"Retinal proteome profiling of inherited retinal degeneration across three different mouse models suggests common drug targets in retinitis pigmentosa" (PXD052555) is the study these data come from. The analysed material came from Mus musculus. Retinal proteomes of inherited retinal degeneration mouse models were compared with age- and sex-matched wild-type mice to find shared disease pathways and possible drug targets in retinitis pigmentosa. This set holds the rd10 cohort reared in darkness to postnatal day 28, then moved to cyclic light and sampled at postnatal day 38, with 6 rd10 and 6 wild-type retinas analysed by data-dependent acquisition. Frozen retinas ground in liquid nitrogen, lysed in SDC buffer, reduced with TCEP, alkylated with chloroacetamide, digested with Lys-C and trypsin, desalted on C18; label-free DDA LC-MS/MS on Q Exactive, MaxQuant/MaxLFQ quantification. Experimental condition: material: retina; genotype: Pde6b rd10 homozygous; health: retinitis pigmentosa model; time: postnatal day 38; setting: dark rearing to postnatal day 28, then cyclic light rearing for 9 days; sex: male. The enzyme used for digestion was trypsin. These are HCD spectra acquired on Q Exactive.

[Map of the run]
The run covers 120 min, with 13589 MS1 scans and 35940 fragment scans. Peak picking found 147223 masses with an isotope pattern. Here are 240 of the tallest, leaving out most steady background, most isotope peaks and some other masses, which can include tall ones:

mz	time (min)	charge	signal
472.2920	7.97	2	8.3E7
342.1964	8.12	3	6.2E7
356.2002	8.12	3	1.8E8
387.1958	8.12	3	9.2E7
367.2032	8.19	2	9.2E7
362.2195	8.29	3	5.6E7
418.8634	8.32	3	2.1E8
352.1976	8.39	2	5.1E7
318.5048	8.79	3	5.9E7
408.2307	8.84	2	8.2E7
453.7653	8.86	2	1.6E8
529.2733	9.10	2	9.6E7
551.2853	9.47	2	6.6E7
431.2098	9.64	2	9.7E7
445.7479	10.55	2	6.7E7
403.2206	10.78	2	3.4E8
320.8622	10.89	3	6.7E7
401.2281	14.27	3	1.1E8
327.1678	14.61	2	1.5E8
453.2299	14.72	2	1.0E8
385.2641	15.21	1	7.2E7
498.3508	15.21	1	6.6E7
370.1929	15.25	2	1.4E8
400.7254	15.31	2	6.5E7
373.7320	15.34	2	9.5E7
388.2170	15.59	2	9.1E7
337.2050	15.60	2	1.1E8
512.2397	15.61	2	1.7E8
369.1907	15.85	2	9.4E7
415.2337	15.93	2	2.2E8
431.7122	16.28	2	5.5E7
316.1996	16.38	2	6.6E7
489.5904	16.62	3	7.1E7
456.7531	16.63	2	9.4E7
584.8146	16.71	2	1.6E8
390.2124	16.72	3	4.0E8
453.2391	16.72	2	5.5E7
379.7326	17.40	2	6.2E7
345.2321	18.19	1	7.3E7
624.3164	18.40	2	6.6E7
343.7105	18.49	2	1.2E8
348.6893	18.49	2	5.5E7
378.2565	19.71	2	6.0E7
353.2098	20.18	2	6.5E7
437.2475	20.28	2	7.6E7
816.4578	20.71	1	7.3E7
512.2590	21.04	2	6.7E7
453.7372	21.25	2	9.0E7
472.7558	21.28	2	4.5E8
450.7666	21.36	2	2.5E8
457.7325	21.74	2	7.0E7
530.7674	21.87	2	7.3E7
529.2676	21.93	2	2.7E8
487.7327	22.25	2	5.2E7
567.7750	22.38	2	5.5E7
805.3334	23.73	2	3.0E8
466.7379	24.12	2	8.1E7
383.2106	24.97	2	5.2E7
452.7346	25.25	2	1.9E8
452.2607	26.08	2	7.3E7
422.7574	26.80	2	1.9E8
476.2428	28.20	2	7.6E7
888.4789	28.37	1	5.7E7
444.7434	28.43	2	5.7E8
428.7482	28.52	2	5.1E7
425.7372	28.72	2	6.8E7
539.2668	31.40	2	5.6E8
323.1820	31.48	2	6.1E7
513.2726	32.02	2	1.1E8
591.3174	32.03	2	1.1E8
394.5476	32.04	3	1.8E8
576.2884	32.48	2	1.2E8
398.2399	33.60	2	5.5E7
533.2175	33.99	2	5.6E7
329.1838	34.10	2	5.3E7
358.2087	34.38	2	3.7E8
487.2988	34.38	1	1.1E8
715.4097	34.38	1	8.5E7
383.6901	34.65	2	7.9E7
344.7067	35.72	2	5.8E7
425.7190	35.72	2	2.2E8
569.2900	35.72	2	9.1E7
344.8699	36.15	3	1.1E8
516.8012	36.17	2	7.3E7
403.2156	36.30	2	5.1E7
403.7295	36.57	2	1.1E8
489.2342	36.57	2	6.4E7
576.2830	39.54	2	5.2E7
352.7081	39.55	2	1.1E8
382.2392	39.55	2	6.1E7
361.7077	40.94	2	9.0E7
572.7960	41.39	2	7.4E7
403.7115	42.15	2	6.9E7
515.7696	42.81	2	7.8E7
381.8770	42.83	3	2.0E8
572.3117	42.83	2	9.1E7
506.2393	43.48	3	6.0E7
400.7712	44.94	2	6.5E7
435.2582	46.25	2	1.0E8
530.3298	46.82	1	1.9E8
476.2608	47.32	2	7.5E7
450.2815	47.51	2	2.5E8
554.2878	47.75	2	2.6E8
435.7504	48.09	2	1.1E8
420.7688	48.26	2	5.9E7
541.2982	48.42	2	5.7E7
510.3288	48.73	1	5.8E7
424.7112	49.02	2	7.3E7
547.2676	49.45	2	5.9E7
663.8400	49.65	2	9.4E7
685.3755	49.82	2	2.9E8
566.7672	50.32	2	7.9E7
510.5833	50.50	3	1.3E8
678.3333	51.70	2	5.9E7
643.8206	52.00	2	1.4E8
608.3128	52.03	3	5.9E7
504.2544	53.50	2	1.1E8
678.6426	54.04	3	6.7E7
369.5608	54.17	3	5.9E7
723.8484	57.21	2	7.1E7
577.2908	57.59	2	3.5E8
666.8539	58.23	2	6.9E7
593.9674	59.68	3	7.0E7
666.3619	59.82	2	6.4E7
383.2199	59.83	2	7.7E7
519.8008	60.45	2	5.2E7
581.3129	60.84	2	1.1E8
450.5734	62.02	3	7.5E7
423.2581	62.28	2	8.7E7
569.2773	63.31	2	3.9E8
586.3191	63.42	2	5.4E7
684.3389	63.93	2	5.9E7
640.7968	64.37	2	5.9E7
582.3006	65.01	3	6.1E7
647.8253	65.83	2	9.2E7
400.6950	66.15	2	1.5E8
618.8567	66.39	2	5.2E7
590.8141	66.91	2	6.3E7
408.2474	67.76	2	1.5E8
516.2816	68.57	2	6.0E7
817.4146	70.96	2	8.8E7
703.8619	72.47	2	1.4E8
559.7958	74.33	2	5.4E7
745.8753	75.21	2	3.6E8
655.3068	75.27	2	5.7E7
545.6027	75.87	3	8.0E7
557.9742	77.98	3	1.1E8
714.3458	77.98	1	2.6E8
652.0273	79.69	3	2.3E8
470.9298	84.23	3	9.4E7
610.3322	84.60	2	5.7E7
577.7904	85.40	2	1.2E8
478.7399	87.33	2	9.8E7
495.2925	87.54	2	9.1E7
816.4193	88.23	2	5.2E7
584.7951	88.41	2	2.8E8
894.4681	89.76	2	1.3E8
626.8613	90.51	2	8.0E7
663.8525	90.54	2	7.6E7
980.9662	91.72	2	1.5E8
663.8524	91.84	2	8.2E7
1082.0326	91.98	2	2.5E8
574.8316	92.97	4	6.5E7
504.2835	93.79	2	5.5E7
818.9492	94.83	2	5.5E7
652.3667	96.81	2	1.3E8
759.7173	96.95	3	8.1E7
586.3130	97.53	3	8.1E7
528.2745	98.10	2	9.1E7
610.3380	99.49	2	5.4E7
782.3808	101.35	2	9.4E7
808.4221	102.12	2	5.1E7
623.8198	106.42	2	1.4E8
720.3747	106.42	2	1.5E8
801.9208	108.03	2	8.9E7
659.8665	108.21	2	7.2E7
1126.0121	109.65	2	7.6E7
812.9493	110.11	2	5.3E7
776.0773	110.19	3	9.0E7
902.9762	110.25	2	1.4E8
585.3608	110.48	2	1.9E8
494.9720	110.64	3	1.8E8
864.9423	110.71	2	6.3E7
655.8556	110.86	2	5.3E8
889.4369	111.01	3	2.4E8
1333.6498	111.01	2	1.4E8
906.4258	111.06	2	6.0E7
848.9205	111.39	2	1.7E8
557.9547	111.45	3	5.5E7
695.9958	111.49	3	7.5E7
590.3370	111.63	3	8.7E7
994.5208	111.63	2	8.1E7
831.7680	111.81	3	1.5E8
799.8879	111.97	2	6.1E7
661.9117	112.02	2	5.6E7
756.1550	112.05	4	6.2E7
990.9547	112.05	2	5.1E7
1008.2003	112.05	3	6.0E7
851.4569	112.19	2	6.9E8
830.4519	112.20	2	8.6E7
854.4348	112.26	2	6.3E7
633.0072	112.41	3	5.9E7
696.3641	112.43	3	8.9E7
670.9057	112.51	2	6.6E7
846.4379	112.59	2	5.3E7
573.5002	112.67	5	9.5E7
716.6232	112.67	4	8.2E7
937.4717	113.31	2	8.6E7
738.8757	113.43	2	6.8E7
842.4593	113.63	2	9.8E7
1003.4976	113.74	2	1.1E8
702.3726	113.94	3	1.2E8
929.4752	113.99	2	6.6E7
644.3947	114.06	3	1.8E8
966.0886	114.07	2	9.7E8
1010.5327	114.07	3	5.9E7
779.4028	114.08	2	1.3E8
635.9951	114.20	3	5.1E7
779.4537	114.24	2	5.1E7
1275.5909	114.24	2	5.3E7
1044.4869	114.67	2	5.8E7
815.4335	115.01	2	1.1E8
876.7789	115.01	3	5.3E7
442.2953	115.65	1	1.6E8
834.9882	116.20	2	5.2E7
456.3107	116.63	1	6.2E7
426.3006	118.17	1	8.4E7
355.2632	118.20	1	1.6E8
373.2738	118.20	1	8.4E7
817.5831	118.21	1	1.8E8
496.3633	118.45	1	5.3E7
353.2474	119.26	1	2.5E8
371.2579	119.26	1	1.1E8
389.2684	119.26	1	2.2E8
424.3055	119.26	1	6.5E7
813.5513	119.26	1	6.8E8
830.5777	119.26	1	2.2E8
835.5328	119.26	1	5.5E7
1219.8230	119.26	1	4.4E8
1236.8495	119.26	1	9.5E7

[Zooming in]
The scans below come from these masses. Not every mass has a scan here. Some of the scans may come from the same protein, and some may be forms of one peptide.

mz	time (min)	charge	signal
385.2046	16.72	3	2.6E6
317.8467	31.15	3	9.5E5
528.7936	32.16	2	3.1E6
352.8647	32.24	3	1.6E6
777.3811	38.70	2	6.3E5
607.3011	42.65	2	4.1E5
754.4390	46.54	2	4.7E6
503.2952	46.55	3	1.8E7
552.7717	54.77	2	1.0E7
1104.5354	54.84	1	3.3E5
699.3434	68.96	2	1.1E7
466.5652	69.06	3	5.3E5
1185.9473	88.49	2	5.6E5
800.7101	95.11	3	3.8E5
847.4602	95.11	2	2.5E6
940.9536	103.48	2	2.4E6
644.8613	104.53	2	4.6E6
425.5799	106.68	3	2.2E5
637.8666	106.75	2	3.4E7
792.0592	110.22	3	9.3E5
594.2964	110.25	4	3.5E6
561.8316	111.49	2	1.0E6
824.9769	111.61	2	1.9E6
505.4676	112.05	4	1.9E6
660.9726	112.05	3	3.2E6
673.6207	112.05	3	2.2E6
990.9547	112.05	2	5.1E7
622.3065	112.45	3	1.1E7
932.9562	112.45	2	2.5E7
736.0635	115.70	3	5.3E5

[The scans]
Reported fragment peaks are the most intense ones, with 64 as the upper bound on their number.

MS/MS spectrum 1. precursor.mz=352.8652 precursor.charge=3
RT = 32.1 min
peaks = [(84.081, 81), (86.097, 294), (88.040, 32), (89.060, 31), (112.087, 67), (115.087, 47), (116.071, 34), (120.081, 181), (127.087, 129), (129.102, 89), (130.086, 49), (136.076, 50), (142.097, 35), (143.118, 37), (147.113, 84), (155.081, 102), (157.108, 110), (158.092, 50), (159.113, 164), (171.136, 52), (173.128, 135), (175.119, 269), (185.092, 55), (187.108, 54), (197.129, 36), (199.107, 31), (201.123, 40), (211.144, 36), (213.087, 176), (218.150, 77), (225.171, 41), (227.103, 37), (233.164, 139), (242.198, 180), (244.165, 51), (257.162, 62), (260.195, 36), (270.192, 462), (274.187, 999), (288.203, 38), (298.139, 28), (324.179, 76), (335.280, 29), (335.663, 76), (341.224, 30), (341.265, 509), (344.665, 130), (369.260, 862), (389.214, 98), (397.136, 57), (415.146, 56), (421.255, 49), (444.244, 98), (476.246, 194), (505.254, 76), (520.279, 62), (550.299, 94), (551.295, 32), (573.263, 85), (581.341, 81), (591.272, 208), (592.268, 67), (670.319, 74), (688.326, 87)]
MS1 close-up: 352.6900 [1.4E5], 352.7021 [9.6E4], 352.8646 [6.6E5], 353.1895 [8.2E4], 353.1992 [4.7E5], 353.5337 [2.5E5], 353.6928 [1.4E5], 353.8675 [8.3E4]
Annotation: 175.119 y1 | 274.187 y2 | 389.214 y3 | 476.246 y4 | 591.272 y5 | 688.326 y6 | 344.665 y6^2 | 270.192 b2 | 369.260 b3 | 581.341 b5 | 157.108 y1-H2O | 158.092 y1-NH3 | 257.162 y2-NH3 | 573.263 y5-H2O | 670.319 y6-H2O | 335.663 y6-H2O^2 | 127.087 b2-NH3^2 | 242.198 a2 | 341.265 a3 | 185.092 internal PD-CO | 197.129 internal VP | 213.087 internal PD | 415.146 internal PDSD | 86.097 imm L/I | 88.040 imm D | 112.087 imm R-NH3
Proposed peptides:
#1 RLVPDSDVR	99%
Protein: Hexokinase-1 (Hk1, P17710)

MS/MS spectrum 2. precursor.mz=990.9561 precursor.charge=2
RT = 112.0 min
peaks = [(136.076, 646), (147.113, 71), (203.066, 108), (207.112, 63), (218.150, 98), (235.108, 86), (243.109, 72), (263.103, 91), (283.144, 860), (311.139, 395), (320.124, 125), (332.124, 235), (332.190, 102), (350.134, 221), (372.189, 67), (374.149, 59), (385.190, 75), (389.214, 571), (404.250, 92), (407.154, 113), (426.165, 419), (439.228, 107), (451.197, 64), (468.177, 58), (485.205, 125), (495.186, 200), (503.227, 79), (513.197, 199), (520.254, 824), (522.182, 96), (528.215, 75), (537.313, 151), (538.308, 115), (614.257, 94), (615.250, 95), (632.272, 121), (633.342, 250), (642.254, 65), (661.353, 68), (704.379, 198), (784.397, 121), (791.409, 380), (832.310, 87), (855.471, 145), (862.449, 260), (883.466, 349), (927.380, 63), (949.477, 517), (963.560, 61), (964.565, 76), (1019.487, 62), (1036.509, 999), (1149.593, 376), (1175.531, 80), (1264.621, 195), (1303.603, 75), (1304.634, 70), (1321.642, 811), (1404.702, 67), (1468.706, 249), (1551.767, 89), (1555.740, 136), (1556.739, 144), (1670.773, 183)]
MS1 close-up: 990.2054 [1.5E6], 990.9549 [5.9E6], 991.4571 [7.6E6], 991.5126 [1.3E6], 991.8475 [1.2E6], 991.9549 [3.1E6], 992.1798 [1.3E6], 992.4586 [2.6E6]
Annotation: 147.113 y1 | 218.150 y2 | 332.190 y3 | 389.214 y4 | 520.254 y5 | 633.342 y6 | 704.379 y7 | 791.409 y8 | 862.449 y9 | 949.477 y10 | 1036.509 y11 | 1149.593 y12 | 1264.621 y13 | 1321.642 y14 | 1468.706 y15 | 1555.740 y16 | 1670.773 y17 | 311.139 b2 | 426.165 b3 | 513.197 b4 | 832.310 b7 | 372.189 y4-NH3 | 503.227 y5-NH3 | 1019.487 y11-NH3 | 495.186 b4-H2O | 642.254 b5-H2O | 927.380 b8-H2O | 283.144 a2 | 485.205 a4 | 203.066 internal DS | 207.112 internal SF-CO | 235.108 internal SF | 243.109 internal GNA | 263.103 internal FD | 320.124 internal FGD | 332.124 internal FDS-H2O | 350.134 internal FDS | 374.149 internal MGNA | 407.154 internal DSFG | 136.076 imm Y | 1556.739 y16 13C
Proposed peptides:
#1 YFDSFGDLSSASAIMGNAK	99%
Protein: Hemoglobin subunit beta-1 (Hbb-b1, P02088) (or a close relative)

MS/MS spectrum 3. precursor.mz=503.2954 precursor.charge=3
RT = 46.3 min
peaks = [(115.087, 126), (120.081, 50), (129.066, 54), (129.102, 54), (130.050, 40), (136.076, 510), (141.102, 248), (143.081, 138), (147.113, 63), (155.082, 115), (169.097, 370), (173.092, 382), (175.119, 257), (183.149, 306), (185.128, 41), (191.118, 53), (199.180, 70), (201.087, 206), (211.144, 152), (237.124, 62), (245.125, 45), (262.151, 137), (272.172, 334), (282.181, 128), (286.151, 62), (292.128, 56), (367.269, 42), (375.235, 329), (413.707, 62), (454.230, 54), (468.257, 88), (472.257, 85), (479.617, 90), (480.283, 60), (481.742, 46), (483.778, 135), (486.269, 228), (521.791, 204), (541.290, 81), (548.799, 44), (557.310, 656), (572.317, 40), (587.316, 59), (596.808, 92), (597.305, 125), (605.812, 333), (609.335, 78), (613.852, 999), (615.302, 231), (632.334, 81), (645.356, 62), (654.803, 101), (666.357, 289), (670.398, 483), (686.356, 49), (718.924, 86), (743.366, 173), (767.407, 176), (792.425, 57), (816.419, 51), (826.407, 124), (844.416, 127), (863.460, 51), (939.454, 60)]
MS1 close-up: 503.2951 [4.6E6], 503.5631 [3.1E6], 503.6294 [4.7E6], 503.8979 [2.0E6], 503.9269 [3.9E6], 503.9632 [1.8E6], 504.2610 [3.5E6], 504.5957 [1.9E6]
Annotation: 175.119 y1 | 572.317 y5 | 686.356 y6 | 472.257 y8^2 | 521.791 y9^2 | 557.310 y10^2 | 613.852 y11^2 | 670.398 y12^2 | 718.924 y13^2 | 479.617 y13^3 | 169.097 b2 | 282.181 b3 | 548.799 y10-NH3^2 | 141.102 a2
Proposed peptides:
#1 APIIAVTRNPQTAR	99%
Protein: Pyruvate kinase PKM (Pkm, P52480)
Probable second peptide in the scan: ERISEQTYQLSR/3 at m/z 503.93, with 262.151 y2 | 286.151 b2 | 375.235 y3 | 486.269 b4 | 666.357 y5 | 743.366 b6 | 767.407 y6 | 844.416 b7

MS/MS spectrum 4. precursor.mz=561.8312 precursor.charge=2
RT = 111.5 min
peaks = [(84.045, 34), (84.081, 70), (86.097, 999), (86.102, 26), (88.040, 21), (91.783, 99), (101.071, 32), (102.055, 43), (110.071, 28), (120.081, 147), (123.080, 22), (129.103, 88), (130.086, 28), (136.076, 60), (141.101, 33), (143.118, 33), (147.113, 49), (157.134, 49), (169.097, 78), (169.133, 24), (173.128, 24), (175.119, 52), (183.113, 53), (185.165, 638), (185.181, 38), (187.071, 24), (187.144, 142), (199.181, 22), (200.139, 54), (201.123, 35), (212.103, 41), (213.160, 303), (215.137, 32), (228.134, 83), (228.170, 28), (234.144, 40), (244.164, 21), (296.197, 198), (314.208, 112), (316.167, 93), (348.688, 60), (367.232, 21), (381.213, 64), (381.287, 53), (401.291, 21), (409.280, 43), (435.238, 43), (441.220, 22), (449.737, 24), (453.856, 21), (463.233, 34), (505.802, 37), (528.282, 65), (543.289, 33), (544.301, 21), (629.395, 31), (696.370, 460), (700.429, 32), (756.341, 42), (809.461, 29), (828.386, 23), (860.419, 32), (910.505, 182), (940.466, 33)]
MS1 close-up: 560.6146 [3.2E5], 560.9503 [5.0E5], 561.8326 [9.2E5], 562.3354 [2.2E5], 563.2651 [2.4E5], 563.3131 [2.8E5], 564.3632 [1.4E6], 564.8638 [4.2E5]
Annotation: 147.113 y1 | 234.144 y2 | 381.213 y3 | 528.282 y4 | 696.370 y6 | 348.688 y6^2 | 809.461 y7 | 910.505 y8 | 213.160 b2 | 314.208 b3 | 129.103 y1-H2O | 130.086 y1-NH3 | 296.197 b3-H2O | 409.280 b4-H2O | 185.165 a2 | 141.101 internal PA-CO | 169.097 internal PA | 173.128 internal VT-CO | 183.113 internal VT-H2O | 187.144 internal TI-CO | 201.123 internal VT | 215.137 internal TI | 316.167 internal PAF | 463.233 internal PAFF | 84.081 imm K-NH3 | 86.097 imm L/I | 120.081 imm F
Proposed peptides:
#1 LVTIPAFFSK	99%
Protein: Short-wave-sensitive opsin 1 (Opn1sw, P51491)

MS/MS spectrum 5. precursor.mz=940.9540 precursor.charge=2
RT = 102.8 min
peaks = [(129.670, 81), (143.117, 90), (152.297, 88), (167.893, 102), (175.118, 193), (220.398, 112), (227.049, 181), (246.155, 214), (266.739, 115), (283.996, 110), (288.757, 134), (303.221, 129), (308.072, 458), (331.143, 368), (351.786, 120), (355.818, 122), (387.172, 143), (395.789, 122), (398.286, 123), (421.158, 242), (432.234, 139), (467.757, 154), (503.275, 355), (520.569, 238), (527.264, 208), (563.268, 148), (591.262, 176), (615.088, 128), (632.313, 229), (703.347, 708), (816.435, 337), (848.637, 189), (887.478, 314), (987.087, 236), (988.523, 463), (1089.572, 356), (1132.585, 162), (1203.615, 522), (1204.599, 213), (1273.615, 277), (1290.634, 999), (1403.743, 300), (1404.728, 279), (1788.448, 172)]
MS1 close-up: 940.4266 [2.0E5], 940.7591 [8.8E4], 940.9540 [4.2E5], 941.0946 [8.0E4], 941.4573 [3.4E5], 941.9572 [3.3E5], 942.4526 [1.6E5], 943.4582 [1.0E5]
Annotation: 175.118 y1 | 246.155 y2 | 432.234 y3 | 503.275 y4 | 632.313 y5 | 703.347 y6 | 816.435 y7 | 887.478 y8 | 988.523 y9 | 1089.572 y10 | 1203.615 y11 | 1290.634 y12 | 1403.743 y13 | 331.143 b3 | 591.262 b5 | 1273.615 y12-NH3 | 527.264 b5-CH4SO | 143.117 a2 | 563.268 a5 | 308.072 internal C(cam)M(ox) | 421.158 internal C(cam)M(ox)L
Proposed peptides:
#1 AVC(cam)M(ox)LSNTTAIAEAWAR	99%
Protein: Tubulin alpha-1A chain (Tuba1a, P68369) (or a close relative)

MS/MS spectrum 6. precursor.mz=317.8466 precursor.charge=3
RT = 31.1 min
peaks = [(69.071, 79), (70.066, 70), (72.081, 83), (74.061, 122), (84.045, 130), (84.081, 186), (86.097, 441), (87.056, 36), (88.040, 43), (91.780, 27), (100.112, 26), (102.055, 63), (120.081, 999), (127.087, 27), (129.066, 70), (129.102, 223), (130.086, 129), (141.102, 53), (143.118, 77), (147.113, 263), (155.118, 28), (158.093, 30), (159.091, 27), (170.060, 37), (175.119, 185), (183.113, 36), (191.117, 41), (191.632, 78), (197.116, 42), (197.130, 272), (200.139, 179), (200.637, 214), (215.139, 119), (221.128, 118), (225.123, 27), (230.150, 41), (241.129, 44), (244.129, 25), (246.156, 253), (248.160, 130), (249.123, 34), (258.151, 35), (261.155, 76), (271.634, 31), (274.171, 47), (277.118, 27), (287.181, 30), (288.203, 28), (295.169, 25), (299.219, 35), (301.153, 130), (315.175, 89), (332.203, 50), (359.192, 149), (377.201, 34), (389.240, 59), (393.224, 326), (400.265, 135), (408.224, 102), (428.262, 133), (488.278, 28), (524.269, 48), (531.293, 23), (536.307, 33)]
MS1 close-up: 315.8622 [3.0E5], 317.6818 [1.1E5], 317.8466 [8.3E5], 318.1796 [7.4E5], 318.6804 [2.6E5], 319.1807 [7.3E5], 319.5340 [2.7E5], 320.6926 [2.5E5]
Annotation: 147.113 y1 | 74.061 y1^2 | 248.160 y2 | 377.201 y3 | 524.269 y4 | 258.151 b2 | 315.175 b3 | 158.093 b3^2 | 428.262 b4 | 129.102 y1-H2O | 130.086 y1-NH3 | 230.150 y2-H2O | 359.192 y3-H2O | 241.129 b2-NH3 | 287.181 a3 | 400.265 a4 | 249.123 internal FE-CO | 277.118 internal FE | 84.045 imm E-H2O | 84.081 imm K-NH3 | 86.097 imm L/I | 102.055 imm E | 120.081 imm F
Proposed peptides:
#1 TRGIFETK	99%
Protein: Hexokinase-1 (Hk1, P17710) (or a close relative)

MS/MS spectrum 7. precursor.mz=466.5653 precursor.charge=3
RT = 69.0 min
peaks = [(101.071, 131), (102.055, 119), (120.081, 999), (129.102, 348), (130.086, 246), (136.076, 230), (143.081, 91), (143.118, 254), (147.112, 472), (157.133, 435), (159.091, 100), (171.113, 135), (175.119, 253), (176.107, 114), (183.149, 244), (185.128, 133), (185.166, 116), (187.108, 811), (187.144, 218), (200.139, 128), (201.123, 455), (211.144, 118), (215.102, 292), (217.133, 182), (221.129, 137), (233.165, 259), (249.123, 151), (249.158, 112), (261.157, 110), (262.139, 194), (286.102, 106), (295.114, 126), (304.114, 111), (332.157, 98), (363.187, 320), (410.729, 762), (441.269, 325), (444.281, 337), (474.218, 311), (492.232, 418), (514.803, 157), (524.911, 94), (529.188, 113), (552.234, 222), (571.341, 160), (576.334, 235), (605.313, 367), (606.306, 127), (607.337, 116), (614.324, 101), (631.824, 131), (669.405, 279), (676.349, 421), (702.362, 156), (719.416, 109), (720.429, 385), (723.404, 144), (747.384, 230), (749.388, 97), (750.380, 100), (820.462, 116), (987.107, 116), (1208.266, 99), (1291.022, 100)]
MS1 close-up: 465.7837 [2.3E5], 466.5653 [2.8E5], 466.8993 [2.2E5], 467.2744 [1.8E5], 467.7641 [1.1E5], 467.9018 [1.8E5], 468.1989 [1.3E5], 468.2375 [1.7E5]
Annotation: 147.112 y1 | 262.139 y2 | 363.187 y3 | 492.232 y4 | 605.313 y5 | 676.349 y6 | 747.384 y7 | 249.123 b2 | 552.234 b5 | 129.102 y1-H2O | 130.086 y1-NH3 | 474.218 y4-H2O | 332.157 b3-H2O | 221.129 a2 | 286.102 internal TSD-H2O | 304.114 internal TSD | 102.055 imm E | 120.081 imm F
Proposed peptides:
#1 FTTSDVAAIETDK	99%
Protein: Hexokinase-1 (Hk1, P17710)

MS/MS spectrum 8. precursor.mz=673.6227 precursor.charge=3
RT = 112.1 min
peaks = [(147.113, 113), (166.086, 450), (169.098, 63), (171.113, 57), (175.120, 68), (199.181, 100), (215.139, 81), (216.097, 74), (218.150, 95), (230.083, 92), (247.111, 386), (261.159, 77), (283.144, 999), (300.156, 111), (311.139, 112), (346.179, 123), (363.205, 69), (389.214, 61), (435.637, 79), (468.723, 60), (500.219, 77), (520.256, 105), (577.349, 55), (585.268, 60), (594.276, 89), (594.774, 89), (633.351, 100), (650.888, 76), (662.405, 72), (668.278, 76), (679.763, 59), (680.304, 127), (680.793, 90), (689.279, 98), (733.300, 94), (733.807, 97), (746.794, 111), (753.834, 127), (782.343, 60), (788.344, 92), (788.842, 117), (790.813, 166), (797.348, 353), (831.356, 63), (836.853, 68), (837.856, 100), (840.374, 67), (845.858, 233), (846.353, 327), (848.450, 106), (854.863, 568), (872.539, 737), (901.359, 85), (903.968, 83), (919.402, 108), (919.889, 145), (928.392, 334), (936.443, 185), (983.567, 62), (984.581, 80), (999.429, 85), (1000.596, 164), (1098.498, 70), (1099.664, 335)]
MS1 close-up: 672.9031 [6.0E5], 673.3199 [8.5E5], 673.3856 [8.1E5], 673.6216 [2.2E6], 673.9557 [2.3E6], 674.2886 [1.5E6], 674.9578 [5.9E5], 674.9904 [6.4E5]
Against scan 2, the neutral mass is about 37.95 Da heavier. Recurring here: scan 2's b2, y1, y2, y4, y5 and y6.
Annotation: 147.113 y1 | 218.150 y2 | 389.214 y4 | 520.256 y5 | 633.351 y6 | 680.304 y14^2 | 753.834 y15^2 | 797.348 y16^2 | 854.863 y17^2 | 928.392 y18^2 | 311.139 b2 | 788.344 y16-H2O^2 | 788.842 y16-NH3^2 | 845.858 y17-H2O^2 | 846.353 y17-NH3^2 | 919.402 y18-H2O^2 | 919.889 y18-NH3^2 | 283.144 a2
Proposed peptides:
#1 YFDSFGDLSSASAIMGNAK with a potassium ion in place of a proton (+37.956 Da); the site is not settled	90%
Protein: Hemoglobin subunit beta-1 (Hbb-b1, P02088) (or a close relative)

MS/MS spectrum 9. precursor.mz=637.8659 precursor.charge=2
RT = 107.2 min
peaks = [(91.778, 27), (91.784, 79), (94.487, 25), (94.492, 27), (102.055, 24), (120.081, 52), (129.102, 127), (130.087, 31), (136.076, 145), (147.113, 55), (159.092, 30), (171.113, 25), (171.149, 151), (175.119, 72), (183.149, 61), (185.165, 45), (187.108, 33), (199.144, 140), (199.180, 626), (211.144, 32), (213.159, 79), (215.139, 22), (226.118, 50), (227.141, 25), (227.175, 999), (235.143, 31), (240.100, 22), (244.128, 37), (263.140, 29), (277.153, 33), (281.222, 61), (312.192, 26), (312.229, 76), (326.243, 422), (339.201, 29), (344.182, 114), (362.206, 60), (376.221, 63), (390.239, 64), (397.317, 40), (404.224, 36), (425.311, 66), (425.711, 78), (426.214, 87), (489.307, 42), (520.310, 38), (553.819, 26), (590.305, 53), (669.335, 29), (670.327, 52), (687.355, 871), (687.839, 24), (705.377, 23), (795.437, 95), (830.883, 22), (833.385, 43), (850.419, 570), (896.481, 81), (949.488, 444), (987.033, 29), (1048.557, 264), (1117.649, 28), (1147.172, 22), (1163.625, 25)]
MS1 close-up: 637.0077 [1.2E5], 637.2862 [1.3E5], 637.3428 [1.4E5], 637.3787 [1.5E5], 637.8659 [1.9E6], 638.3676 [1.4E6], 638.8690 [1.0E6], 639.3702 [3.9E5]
Annotation: 175.119 y1 | 404.224 y3 | 590.305 y4 | 687.355 y5 | 344.182 y5^2 | 850.419 y6 | 425.711 y6^2 | 949.488 y7 | 1048.557 y8 | 227.175 b2 | 326.243 b3 | 425.311 b4 | 670.327 y5-NH3 | 833.385 y6-NH3 | 199.180 a2 | 397.317 a4 | 171.149 internal VV-CO | 185.165 internal LV-CO | 199.144 internal VV | 213.159 internal LV | 235.143 internal VY-CO | 263.140 internal VY | 312.229 internal LVV | 362.206 internal VVY | 136.076 imm Y | 159.092 imm W
Proposed peptides:
#1 LLVVYPWTQR	99%
Protein: Hemoglobin subunit beta-1 (Hbb-b1, P02088) (or a close relative)

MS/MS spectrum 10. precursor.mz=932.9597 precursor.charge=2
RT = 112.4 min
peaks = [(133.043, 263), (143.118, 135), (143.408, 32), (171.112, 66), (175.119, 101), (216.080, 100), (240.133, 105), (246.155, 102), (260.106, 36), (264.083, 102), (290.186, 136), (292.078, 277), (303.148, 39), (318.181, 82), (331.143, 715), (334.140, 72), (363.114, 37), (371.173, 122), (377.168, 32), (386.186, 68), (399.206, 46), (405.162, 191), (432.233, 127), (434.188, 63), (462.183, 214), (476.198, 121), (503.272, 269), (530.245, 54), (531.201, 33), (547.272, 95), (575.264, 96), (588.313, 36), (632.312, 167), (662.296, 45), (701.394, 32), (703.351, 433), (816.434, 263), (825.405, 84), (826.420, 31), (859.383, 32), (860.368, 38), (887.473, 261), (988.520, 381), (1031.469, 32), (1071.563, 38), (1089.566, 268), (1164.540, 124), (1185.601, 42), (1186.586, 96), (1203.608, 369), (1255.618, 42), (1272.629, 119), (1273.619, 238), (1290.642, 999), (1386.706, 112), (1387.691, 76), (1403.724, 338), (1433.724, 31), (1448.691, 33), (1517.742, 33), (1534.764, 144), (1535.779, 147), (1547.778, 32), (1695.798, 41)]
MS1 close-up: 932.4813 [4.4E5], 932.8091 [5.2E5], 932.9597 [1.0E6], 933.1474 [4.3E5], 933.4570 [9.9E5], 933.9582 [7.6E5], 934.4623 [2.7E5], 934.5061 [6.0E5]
Compared with scan 5, the neutral mass is about 15.99 Da lighter. Recurring here: scan 5's y6, y7, y8, y9, y10, y11, y12 and y13. Moved by the same mass: that scan's b5 to 575.264.
Annotation: 175.119 y1 | 246.155 y2 | 432.233 y3 | 503.272 y4 | 632.312 y5 | 703.351 y6 | 816.434 y7 | 887.473 y8 | 988.520 y9 | 1089.566 y10 | 1203.608 y11 | 1290.642 y12 | 1403.724 y13 | 1534.764 y14 | 171.112 b2 | 331.143 b3 | 462.183 b4 | 575.264 b5 | 662.296 b6 | 1071.563 y10-H2O | 1185.601 y11-H2O | 1186.586 y11-NH3 | 1272.629 y12-H2O | 1273.619 y12-NH3 | 1386.706 y13-NH3 | 1517.742 y14-NH3 | 859.383 b8-H2O | 860.368 b8-NH3 | 1031.469 b10-H2O | 143.118 a2 | 303.148 a3 | 434.188 a4 | 547.272 a5 | 260.106 internal VC(cam) | 264.083 internal C(cam)M-CO | 292.078 internal C(cam)M | 405.162 internal C(cam)ML | 133.043 imm C(cam) | 1535.779 y14 13C
Proposed peptides:
#1 AVC(cam)MLSNTTAIAEAWAR	99%
Protein: Tubulin alpha-1A chain (Tuba1a, P68369) (or a close relative)

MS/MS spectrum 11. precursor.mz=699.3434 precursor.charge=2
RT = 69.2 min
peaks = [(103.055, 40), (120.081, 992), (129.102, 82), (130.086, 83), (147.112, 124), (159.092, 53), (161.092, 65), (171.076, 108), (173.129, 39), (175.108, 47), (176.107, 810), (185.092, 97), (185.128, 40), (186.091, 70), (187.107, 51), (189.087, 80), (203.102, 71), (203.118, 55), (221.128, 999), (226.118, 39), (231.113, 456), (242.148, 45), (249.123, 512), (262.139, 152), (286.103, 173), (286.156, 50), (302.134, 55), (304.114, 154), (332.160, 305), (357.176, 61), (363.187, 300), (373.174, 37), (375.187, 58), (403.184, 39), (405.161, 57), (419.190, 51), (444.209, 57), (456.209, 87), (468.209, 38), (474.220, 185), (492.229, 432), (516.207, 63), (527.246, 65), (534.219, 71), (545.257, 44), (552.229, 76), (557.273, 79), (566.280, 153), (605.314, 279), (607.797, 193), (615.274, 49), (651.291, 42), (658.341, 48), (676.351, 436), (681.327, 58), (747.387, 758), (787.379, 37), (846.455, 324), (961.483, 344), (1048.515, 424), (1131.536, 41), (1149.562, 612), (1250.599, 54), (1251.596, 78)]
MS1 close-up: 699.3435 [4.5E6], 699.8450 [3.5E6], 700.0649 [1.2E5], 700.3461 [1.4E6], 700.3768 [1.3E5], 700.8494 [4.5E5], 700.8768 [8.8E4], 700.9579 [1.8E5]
The same neutral mass as scan 7, at another charge and at about the same time. The peaks in common include scan 7's b5, y1, y2, y3, y4, y5, y6 and y7.
Annotation: 147.112 y1 | 262.139 y2 | 363.187 y3 | 492.229 y4 | 605.314 y5 | 676.351 y6 | 747.387 y7 | 846.455 y8 | 961.483 y9 | 1048.515 y10 | 1149.562 y11 | 1250.599 y12 | 249.123 b2 | 552.229 b5 | 651.291 b6 | 129.102 y1-H2O | 130.086 y1-NH3 | 474.220 y4-H2O | 658.341 y6-H2O | 566.280 y11-H2O^2 | 231.113 b2-H2O | 332.160 b3-H2O | 419.190 b4-H2O | 534.219 b5-H2O | 221.128 a2 | 161.092 internal TS-CO | 171.076 internal TS-H2O | 175.108 internal TT-CO | 185.092 internal TT-H2O | 185.128 internal AI | 189.087 internal TS | 203.102 internal TT | 242.148 internal VAA | 286.103 internal TSD-H2O | 302.134 internal SDV | 304.114 internal TSD | 357.176 internal DVAA | 373.174 internal SDVA | 403.184 internal TSDV | 405.161 internal TTSD | 120.081 imm F | 1251.596 y12 13C
Proposed peptides:
#1 FTTSDVAAIETDK	99%
Protein: Hexokinase-1 (Hk1, P17710)

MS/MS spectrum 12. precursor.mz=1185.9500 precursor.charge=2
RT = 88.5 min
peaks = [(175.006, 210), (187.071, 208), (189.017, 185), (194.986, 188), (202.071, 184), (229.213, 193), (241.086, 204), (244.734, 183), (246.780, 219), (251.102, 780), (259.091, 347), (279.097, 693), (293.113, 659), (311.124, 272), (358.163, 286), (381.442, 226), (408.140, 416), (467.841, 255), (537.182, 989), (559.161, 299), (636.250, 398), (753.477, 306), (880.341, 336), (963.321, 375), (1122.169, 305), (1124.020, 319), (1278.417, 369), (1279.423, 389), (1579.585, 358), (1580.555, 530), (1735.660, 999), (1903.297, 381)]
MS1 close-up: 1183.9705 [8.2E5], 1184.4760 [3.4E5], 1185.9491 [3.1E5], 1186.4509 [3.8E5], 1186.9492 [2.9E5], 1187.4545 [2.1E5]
Annotation: 311.124 y2 | 963.321 y8 | 1278.417 y11 | 1735.660 y16 | 279.097 b2 | 408.140 b3 | 537.182 b4 | 636.250 b5 | 293.113 y2-H2O | 251.102 a2 | 187.071 internal EG | 259.091 internal EE | 358.163 internal EEV | 1279.423 y11 13C
Proposed peptides:
#1 DYEEVGVDSVEGEGEEEGEEY with a sodium ion in place of a proton (+21.982 Da) (unlocalised)	40%
#2 something else	60%
Protein: Tubulin alpha-1A chain (Tuba1a, P68369) (or a close relative), if the peptide is right

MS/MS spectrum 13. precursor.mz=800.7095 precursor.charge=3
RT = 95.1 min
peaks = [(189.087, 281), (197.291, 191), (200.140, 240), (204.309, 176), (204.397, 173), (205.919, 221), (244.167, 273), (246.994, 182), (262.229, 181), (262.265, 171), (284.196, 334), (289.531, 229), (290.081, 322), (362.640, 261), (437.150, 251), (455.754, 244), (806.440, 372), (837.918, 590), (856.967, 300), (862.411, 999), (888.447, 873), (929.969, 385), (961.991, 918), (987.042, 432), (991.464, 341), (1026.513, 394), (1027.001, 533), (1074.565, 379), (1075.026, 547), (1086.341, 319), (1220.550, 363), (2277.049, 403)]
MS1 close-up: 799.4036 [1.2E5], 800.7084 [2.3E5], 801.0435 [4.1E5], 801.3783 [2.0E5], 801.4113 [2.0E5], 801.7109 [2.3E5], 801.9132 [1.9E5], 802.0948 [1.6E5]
Annotation: 837.918 y15^2 | 888.447 y16^2 | 961.991 y17^2 | 1026.513 y18^2 | 189.087 b2 | 437.150 internal C(cam)EF
Proposed peptides:
#1 TSC(cam)EFTGDILRTPVSEDM(ox)LGR	90%
Protein: V-type proton ATPase subunit B, brain isoform (Atp6v1b2, P62814)

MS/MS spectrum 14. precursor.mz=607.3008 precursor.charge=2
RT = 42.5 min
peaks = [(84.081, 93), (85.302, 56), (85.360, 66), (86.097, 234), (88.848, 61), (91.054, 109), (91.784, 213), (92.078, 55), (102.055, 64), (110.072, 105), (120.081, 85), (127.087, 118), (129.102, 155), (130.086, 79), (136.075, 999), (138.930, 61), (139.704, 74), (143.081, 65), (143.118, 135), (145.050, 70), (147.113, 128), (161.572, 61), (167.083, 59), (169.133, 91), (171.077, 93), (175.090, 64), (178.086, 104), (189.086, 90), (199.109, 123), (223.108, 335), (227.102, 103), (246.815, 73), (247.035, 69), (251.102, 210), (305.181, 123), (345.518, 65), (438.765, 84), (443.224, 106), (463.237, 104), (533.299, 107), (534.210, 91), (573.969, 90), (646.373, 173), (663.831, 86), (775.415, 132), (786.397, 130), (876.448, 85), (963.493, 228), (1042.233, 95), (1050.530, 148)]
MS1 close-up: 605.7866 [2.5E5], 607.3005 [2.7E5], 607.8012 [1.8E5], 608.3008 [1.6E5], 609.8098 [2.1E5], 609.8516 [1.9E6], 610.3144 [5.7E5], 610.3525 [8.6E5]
Annotation: 147.113 y1 | 305.181 y3 | 533.299 y5 | 646.373 y6 | 775.415 y7 | 963.493 y9 | 1050.530 y10 | 251.102 b2 | 129.102 y1-H2O | 130.086 y1-NH3 | 223.108 a2 | 171.077 internal ST-H2O | 189.086 internal ST | 84.081 imm K-NH3 | 86.097 imm L/I | 102.055 imm E | 136.075 imm Y
Proposed peptides:
#1 YSSTEIVEGTK	99%
Protein: Type II inositol 3,4-bisphosphate 4-phosphatase (Inpp4b, Q6P1Y8)

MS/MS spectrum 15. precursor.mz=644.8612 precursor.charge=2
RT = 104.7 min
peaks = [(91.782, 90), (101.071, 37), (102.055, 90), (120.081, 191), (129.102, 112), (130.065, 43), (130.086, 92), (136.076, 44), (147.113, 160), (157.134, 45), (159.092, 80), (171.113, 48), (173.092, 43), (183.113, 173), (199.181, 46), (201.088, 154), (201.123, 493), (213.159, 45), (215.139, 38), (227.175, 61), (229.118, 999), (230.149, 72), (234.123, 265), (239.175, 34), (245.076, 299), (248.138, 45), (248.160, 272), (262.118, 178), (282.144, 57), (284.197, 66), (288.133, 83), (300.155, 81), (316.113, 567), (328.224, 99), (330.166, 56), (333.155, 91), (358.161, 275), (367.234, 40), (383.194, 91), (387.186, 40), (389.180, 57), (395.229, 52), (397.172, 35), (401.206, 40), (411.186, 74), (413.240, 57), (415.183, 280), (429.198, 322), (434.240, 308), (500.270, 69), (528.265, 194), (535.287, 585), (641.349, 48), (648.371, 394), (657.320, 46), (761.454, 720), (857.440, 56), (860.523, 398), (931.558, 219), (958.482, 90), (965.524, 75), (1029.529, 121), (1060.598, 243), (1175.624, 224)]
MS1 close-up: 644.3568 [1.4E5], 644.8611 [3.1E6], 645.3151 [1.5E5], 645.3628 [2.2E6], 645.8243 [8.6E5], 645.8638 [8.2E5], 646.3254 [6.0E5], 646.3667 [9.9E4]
Annotation: 147.113 y1 | 248.160 y2 | 434.240 y3 | 535.287 y4 | 648.371 y5 | 761.454 y6 | 860.523 y7 | 931.558 y8 | 1060.598 y9 | 1175.624 y10 | 229.118 b2 | 358.161 b3 | 429.198 b4 | 528.265 b5 | 641.349 b6 | 129.102 y1-H2O | 130.086 y1-NH3 | 230.149 y2-H2O | 411.186 b4-H2O | 201.123 a2 | 330.166 a3 | 500.270 a5 | 171.113 internal AV | 173.092 internal EA-CO | 199.181 internal LI-CO | 201.088 internal EA | 213.159 internal VL | 215.139 internal IT | 227.175 internal LI | 245.076 internal DE | 282.144 internal EAV-H2O | 284.197 internal AVL | 288.133 internal TW | 300.155 internal EAV | 316.113 internal DEA | 328.224 internal LIT | 389.180 internal TWT | 413.240 internal EAVL | 415.183 internal DEAV | 102.055 imm E | 159.092 imm W
Proposed peptides:
#1 IDEAVLITWTK	99%
Protein: Hexokinase-1 (Hk1, P17710)

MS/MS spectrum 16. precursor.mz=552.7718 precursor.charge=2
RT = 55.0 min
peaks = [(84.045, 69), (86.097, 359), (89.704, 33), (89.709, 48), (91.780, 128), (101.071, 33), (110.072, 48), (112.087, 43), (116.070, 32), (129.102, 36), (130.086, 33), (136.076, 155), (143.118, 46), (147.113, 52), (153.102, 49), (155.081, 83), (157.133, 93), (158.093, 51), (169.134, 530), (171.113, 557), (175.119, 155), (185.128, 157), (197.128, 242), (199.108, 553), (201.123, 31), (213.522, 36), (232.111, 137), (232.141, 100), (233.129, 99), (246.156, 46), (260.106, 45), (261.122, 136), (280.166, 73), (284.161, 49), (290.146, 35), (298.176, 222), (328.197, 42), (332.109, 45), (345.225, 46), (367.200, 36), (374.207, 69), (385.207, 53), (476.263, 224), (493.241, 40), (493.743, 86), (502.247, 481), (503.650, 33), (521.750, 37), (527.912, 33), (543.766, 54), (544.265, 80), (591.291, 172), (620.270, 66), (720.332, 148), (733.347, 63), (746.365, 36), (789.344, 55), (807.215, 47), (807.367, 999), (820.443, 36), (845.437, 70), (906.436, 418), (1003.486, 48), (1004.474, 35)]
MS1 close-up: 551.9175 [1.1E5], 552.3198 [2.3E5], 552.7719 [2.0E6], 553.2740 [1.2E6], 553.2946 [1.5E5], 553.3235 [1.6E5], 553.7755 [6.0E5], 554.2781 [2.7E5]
Annotation: 175.119 y1 | 232.141 y2 | 345.225 y3 | 476.263 y4 | 591.291 y5 | 720.332 y6 | 807.367 y7 | 906.436 y8 | 1003.486 y9 | 502.247 y9^2 | 199.108 b2 | 298.176 b3 | 385.207 b4 | 158.093 y1-NH3 | 328.197 y3-NH3 | 493.241 y9-H2O^2 | 280.166 b3-H2O | 367.200 b4-H2O | 171.113 a2 | 543.766 p-H2O^2 | 169.134 internal PV-CO | 197.128 internal PV | 284.161 internal PVS | 332.109 internal SED | 84.045 imm E-H2O | 86.097 imm L/I | 112.087 imm R-NH3
Proposed peptides:
#1 TPVSEDMLGR	99%
Protein: V-type proton ATPase subunit B, brain isoform (Atp6v1b2, P62814) (or a close relative)

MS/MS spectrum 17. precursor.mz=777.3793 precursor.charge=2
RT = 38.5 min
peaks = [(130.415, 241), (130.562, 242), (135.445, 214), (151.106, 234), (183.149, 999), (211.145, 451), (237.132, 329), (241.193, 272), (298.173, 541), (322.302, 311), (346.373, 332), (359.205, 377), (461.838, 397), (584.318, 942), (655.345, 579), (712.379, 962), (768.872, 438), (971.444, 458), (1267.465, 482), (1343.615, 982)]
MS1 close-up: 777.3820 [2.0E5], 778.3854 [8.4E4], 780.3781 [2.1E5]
Annotation: 359.205 y3 | 584.318 y5 | 655.345 y6 | 712.379 y7 | 1343.615 y14 | 211.145 b2 | 298.173 b3 | 183.149 a2 | 768.872 p-NH3^2
Proposed peptides:
#1 PLSGGDSEVGAPQPSR	90%
Protein: Protein bassoon (Bsn, O88737)

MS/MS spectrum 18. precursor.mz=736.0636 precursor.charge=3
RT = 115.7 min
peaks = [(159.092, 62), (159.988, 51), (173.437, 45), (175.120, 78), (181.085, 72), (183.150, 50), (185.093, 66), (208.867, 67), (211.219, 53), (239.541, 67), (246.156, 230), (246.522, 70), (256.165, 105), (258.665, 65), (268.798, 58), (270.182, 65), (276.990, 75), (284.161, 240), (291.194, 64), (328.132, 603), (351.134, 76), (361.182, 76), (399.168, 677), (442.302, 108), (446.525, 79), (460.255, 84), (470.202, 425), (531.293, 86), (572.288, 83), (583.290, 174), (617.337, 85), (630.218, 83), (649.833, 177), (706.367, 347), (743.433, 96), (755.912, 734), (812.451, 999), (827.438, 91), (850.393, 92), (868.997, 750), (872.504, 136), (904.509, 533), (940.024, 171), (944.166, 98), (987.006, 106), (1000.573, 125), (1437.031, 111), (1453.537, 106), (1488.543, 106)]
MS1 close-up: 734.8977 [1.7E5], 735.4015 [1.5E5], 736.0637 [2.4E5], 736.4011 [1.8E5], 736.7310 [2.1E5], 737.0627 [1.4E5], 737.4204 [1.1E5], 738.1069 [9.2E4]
Annotation: 175.120 y1 | 246.156 y2 | 649.833 y12^2 | 706.367 y13^2 | 755.912 y14^2 | 812.451 y15^2 | 868.997 y16^2 | 904.509 y17^2 | 940.024 y18^2 | 328.132 b3 | 399.168 b4 | 470.202 b5 | 583.290 b6 | 256.165 internal LAA
Proposed peptides:
#1 C(pyrocam)LAAALIVLTESGRSAHQVAR	40%
#2 something else	60%
Protein: a variant or close relative of Pyruvate kinase PKM (Pkm, P52480), if the peptide is right

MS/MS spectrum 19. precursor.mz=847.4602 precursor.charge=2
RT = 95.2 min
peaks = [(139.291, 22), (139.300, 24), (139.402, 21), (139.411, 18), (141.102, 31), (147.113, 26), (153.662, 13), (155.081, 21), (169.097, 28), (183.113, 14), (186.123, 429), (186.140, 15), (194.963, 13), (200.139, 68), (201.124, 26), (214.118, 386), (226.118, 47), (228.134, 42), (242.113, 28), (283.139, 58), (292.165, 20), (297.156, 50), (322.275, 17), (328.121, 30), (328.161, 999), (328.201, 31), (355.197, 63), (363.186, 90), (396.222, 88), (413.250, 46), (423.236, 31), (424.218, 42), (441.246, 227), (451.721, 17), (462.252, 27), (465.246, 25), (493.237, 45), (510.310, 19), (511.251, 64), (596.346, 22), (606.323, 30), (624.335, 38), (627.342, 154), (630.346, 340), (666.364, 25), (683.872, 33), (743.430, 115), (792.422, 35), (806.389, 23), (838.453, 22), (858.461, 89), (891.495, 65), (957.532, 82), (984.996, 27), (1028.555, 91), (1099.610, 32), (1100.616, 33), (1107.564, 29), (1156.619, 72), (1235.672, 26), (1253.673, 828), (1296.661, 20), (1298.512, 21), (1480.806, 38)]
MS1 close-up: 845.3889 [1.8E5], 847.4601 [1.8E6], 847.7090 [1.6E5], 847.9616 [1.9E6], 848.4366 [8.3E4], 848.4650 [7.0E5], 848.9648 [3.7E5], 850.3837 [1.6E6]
Annotation: 147.113 y1 | 363.186 y3 | 462.252 y4 | 630.346 y6 | 743.430 y7 | 858.461 y8 | 957.532 y9 | 1028.555 y10 | 1099.610 y11 | 1156.619 y12 | 1253.673 y13 | 627.342 y13^2 | 683.872 y14^2 | 1480.806 y15 | 214.118 b2 | 328.161 b3 | 441.246 b4 | 666.364 b7 | 1235.672 y13-H2O | 423.236 b4-H2O | 424.218 b4-NH3 | 186.123 a2 | 413.250 a4 | 838.453 p-H2O^2 | 141.102 internal PA-CO | 155.081 internal PG | 169.097 internal PA | 200.139 internal NL-CO | 226.118 internal PGA | 228.134 internal NL | 297.156 internal PGAA | 355.197 internal PAVS | 396.222 internal PGAAV | 511.251 internal PGAAVD | 1100.616 y11 13C
Proposed peptides:
#1 (cam)-GVNLPGAAVDLPAVSEK	70%
#2 something else	30%
Protein: Pyruvate kinase PKM (Pkm, P52480), if the peptide is right

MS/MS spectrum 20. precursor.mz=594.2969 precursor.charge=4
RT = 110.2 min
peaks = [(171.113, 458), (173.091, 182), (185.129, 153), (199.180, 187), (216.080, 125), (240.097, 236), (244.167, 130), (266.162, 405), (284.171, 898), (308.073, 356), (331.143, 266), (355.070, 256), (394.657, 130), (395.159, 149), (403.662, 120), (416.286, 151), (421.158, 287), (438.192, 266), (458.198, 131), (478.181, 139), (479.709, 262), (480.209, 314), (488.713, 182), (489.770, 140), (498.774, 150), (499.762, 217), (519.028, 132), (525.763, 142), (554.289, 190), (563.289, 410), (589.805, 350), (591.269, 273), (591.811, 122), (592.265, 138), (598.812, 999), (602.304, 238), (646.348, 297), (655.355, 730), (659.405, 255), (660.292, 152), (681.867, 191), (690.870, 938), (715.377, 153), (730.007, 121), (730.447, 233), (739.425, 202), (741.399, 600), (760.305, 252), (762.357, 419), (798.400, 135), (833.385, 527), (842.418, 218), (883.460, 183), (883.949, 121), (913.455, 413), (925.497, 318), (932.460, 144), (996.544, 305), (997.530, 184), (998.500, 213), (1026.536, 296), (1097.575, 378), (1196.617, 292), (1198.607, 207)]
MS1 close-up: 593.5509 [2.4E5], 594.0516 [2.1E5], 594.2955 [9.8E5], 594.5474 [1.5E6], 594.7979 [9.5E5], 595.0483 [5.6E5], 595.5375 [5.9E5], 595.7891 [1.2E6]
Compared with scan 5, the neutral mass is about 493.27 Da heavier. Recurring here: scan 5's b3 and b5. Shifted by that mass: that scan's y2 to 739.425 (y6 here), y3 to 925.497 (y7 here), y4 to 996.544 (y8 here), y6 to 1196.617 (y10 here).
Annotation: 284.171 y2 | 739.425 y6 | 925.497 y7 | 996.544 y8 | 498.774 y8^2 | 563.289 y9^2 | 1196.617 y10 | 598.812 y10^2 | 655.355 y11^2 | 690.870 y12^2 | 741.399 y13^2 | 171.113 b2 | 331.143 b3 | 478.181 b4 | 591.269 b5 | 266.162 y2-H2O | 489.770 y8-H2O^2 | 554.289 y9-H2O^2 | 646.348 y11-H2O^2 | 681.867 y12-H2O^2 | 883.460 y16-H2O^2 | 883.949 y16-NH3^2 | 660.292 b6-H2O | 173.091 internal TA | 185.129 internal AI | 308.073 internal C(cam)M(ox) | 421.158 internal C(cam)M(ox)L
Proposed peptides:
#1 AVC(cam)M(ox)LSNTTAIAEAWARLDHK	99%
Protein: Tubulin alpha-1A chain (Tuba1a, P68369) (or a close relative)

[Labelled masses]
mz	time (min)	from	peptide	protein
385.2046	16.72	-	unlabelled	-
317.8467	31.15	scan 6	TRGIFETK	Hk1 (or a close relative)
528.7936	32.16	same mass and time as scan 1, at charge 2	RLVPDSDVR	Hk1
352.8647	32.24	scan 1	RLVPDSDVR	Hk1
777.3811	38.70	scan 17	PLSGGDSEVGAPQPSR	Bsn
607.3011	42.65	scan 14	YSSTEIVEGTK	Inpp4b
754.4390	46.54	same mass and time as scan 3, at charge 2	APIIAVTRNPQTAR	Pkm
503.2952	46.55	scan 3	APIIAVTRNPQTAR	Pkm
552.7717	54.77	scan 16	TPVSEDMLGR	Atp6v1b2 (or a close relative)
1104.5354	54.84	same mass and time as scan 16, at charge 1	TPVSEDMLGR	Atp6v1b2 (or a close relative)
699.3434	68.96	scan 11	FTTSDVAAIETDK	Hk1
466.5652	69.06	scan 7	FTTSDVAAIETDK	Hk1
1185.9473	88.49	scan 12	DYEEVGVDSVEGEGEEEGEEY plus a sodium ion in place of a proton (+21.982 Da), site not determined (only a guess)	Tuba1a (or a close relative), if the peptide is right
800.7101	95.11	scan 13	TSC(cam)EFTGDILRTPVSEDM(ox)LGR	Atp6v1b2
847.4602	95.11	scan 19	(cam)-GVNLPGAAVDLPAVSEK (uncertain)	Pkm, if the peptide is right
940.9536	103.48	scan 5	AVC(cam)M(ox)LSNTTAIAEAWAR	Tuba1a (or a close relative)
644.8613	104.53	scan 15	IDEAVLITWTK	Hk1
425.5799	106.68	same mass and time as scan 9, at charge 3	LLVVYPWTQR	Hbb-b1 (or a close relative)
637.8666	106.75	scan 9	LLVVYPWTQR	Hbb-b1 (or a close relative)
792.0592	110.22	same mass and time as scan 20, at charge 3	AVC(cam)M(ox)LSNTTAIAEAWARLDHK	Tuba1a (or a close relative)
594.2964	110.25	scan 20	AVC(cam)M(ox)LSNTTAIAEAWARLDHK	Tuba1a (or a close relative)
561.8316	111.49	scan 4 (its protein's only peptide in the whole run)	LVTIPAFFSK	Opn1sw (rests on one peptide)
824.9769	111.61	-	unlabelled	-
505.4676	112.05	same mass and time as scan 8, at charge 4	YFDSFGDLSSASAIMGNAK and a potassium ion in place of a proton (+37.956 Da), position not fixed by the fragments	Hbb-b1 (or a close relative)
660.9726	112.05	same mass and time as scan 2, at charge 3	YFDSFGDLSSASAIMGNAK	Hbb-b1 (or a close relative)
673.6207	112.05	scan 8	YFDSFGDLSSASAIMGNAK + a potassium ion in place of a proton (+37.956 Da) (site open)	Hbb-b1 (or a close relative)
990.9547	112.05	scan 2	YFDSFGDLSSASAIMGNAK	Hbb-b1 (or a close relative)
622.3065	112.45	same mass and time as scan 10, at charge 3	AVC(cam)MLSNTTAIAEAWAR	Tuba1a (or a close relative)
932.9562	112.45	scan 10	AVC(cam)MLSNTTAIAEAWAR	Tuba1a (or a close relative)
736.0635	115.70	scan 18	C(pyrocam)LAAALIVLTESGRSAHQVAR (only a guess)	a variant or close relative of Pkm, if the peptide is right

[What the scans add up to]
- Scans 1, 6, 7, 11 and 15: 4 peptides of Hexokinase-1 (Hk1, P17710). These scans cover residues 219-229, 390-402, 489-497 and 834-841 of its 974 residues. 1 of the peptides could also come from a close relative.
- Scans 2, 8 and 9: 2 peptides of Hemoglobin subunit beta-1 (Hbb-b1, P02088). These scans cover residues 32-60 of its 147 residues. 1 of the peptides could also come from a close relative.
- Scans 5, 10 and 20: 2 peptides of Tubulin alpha-1A chain (Tuba1a, P68369). These scans cover residues 374-394 of its 451 residues. Each could also come from a close relative. Scan 12 may belong here too.
- Scans 13 and 16: 2 peptides of V-type proton ATPase subunit B, brain isoform (Atp6v1b2, P62814). These scans cover residues 110-130 of its 511 residues. 1 of the peptides could also come from a close relative.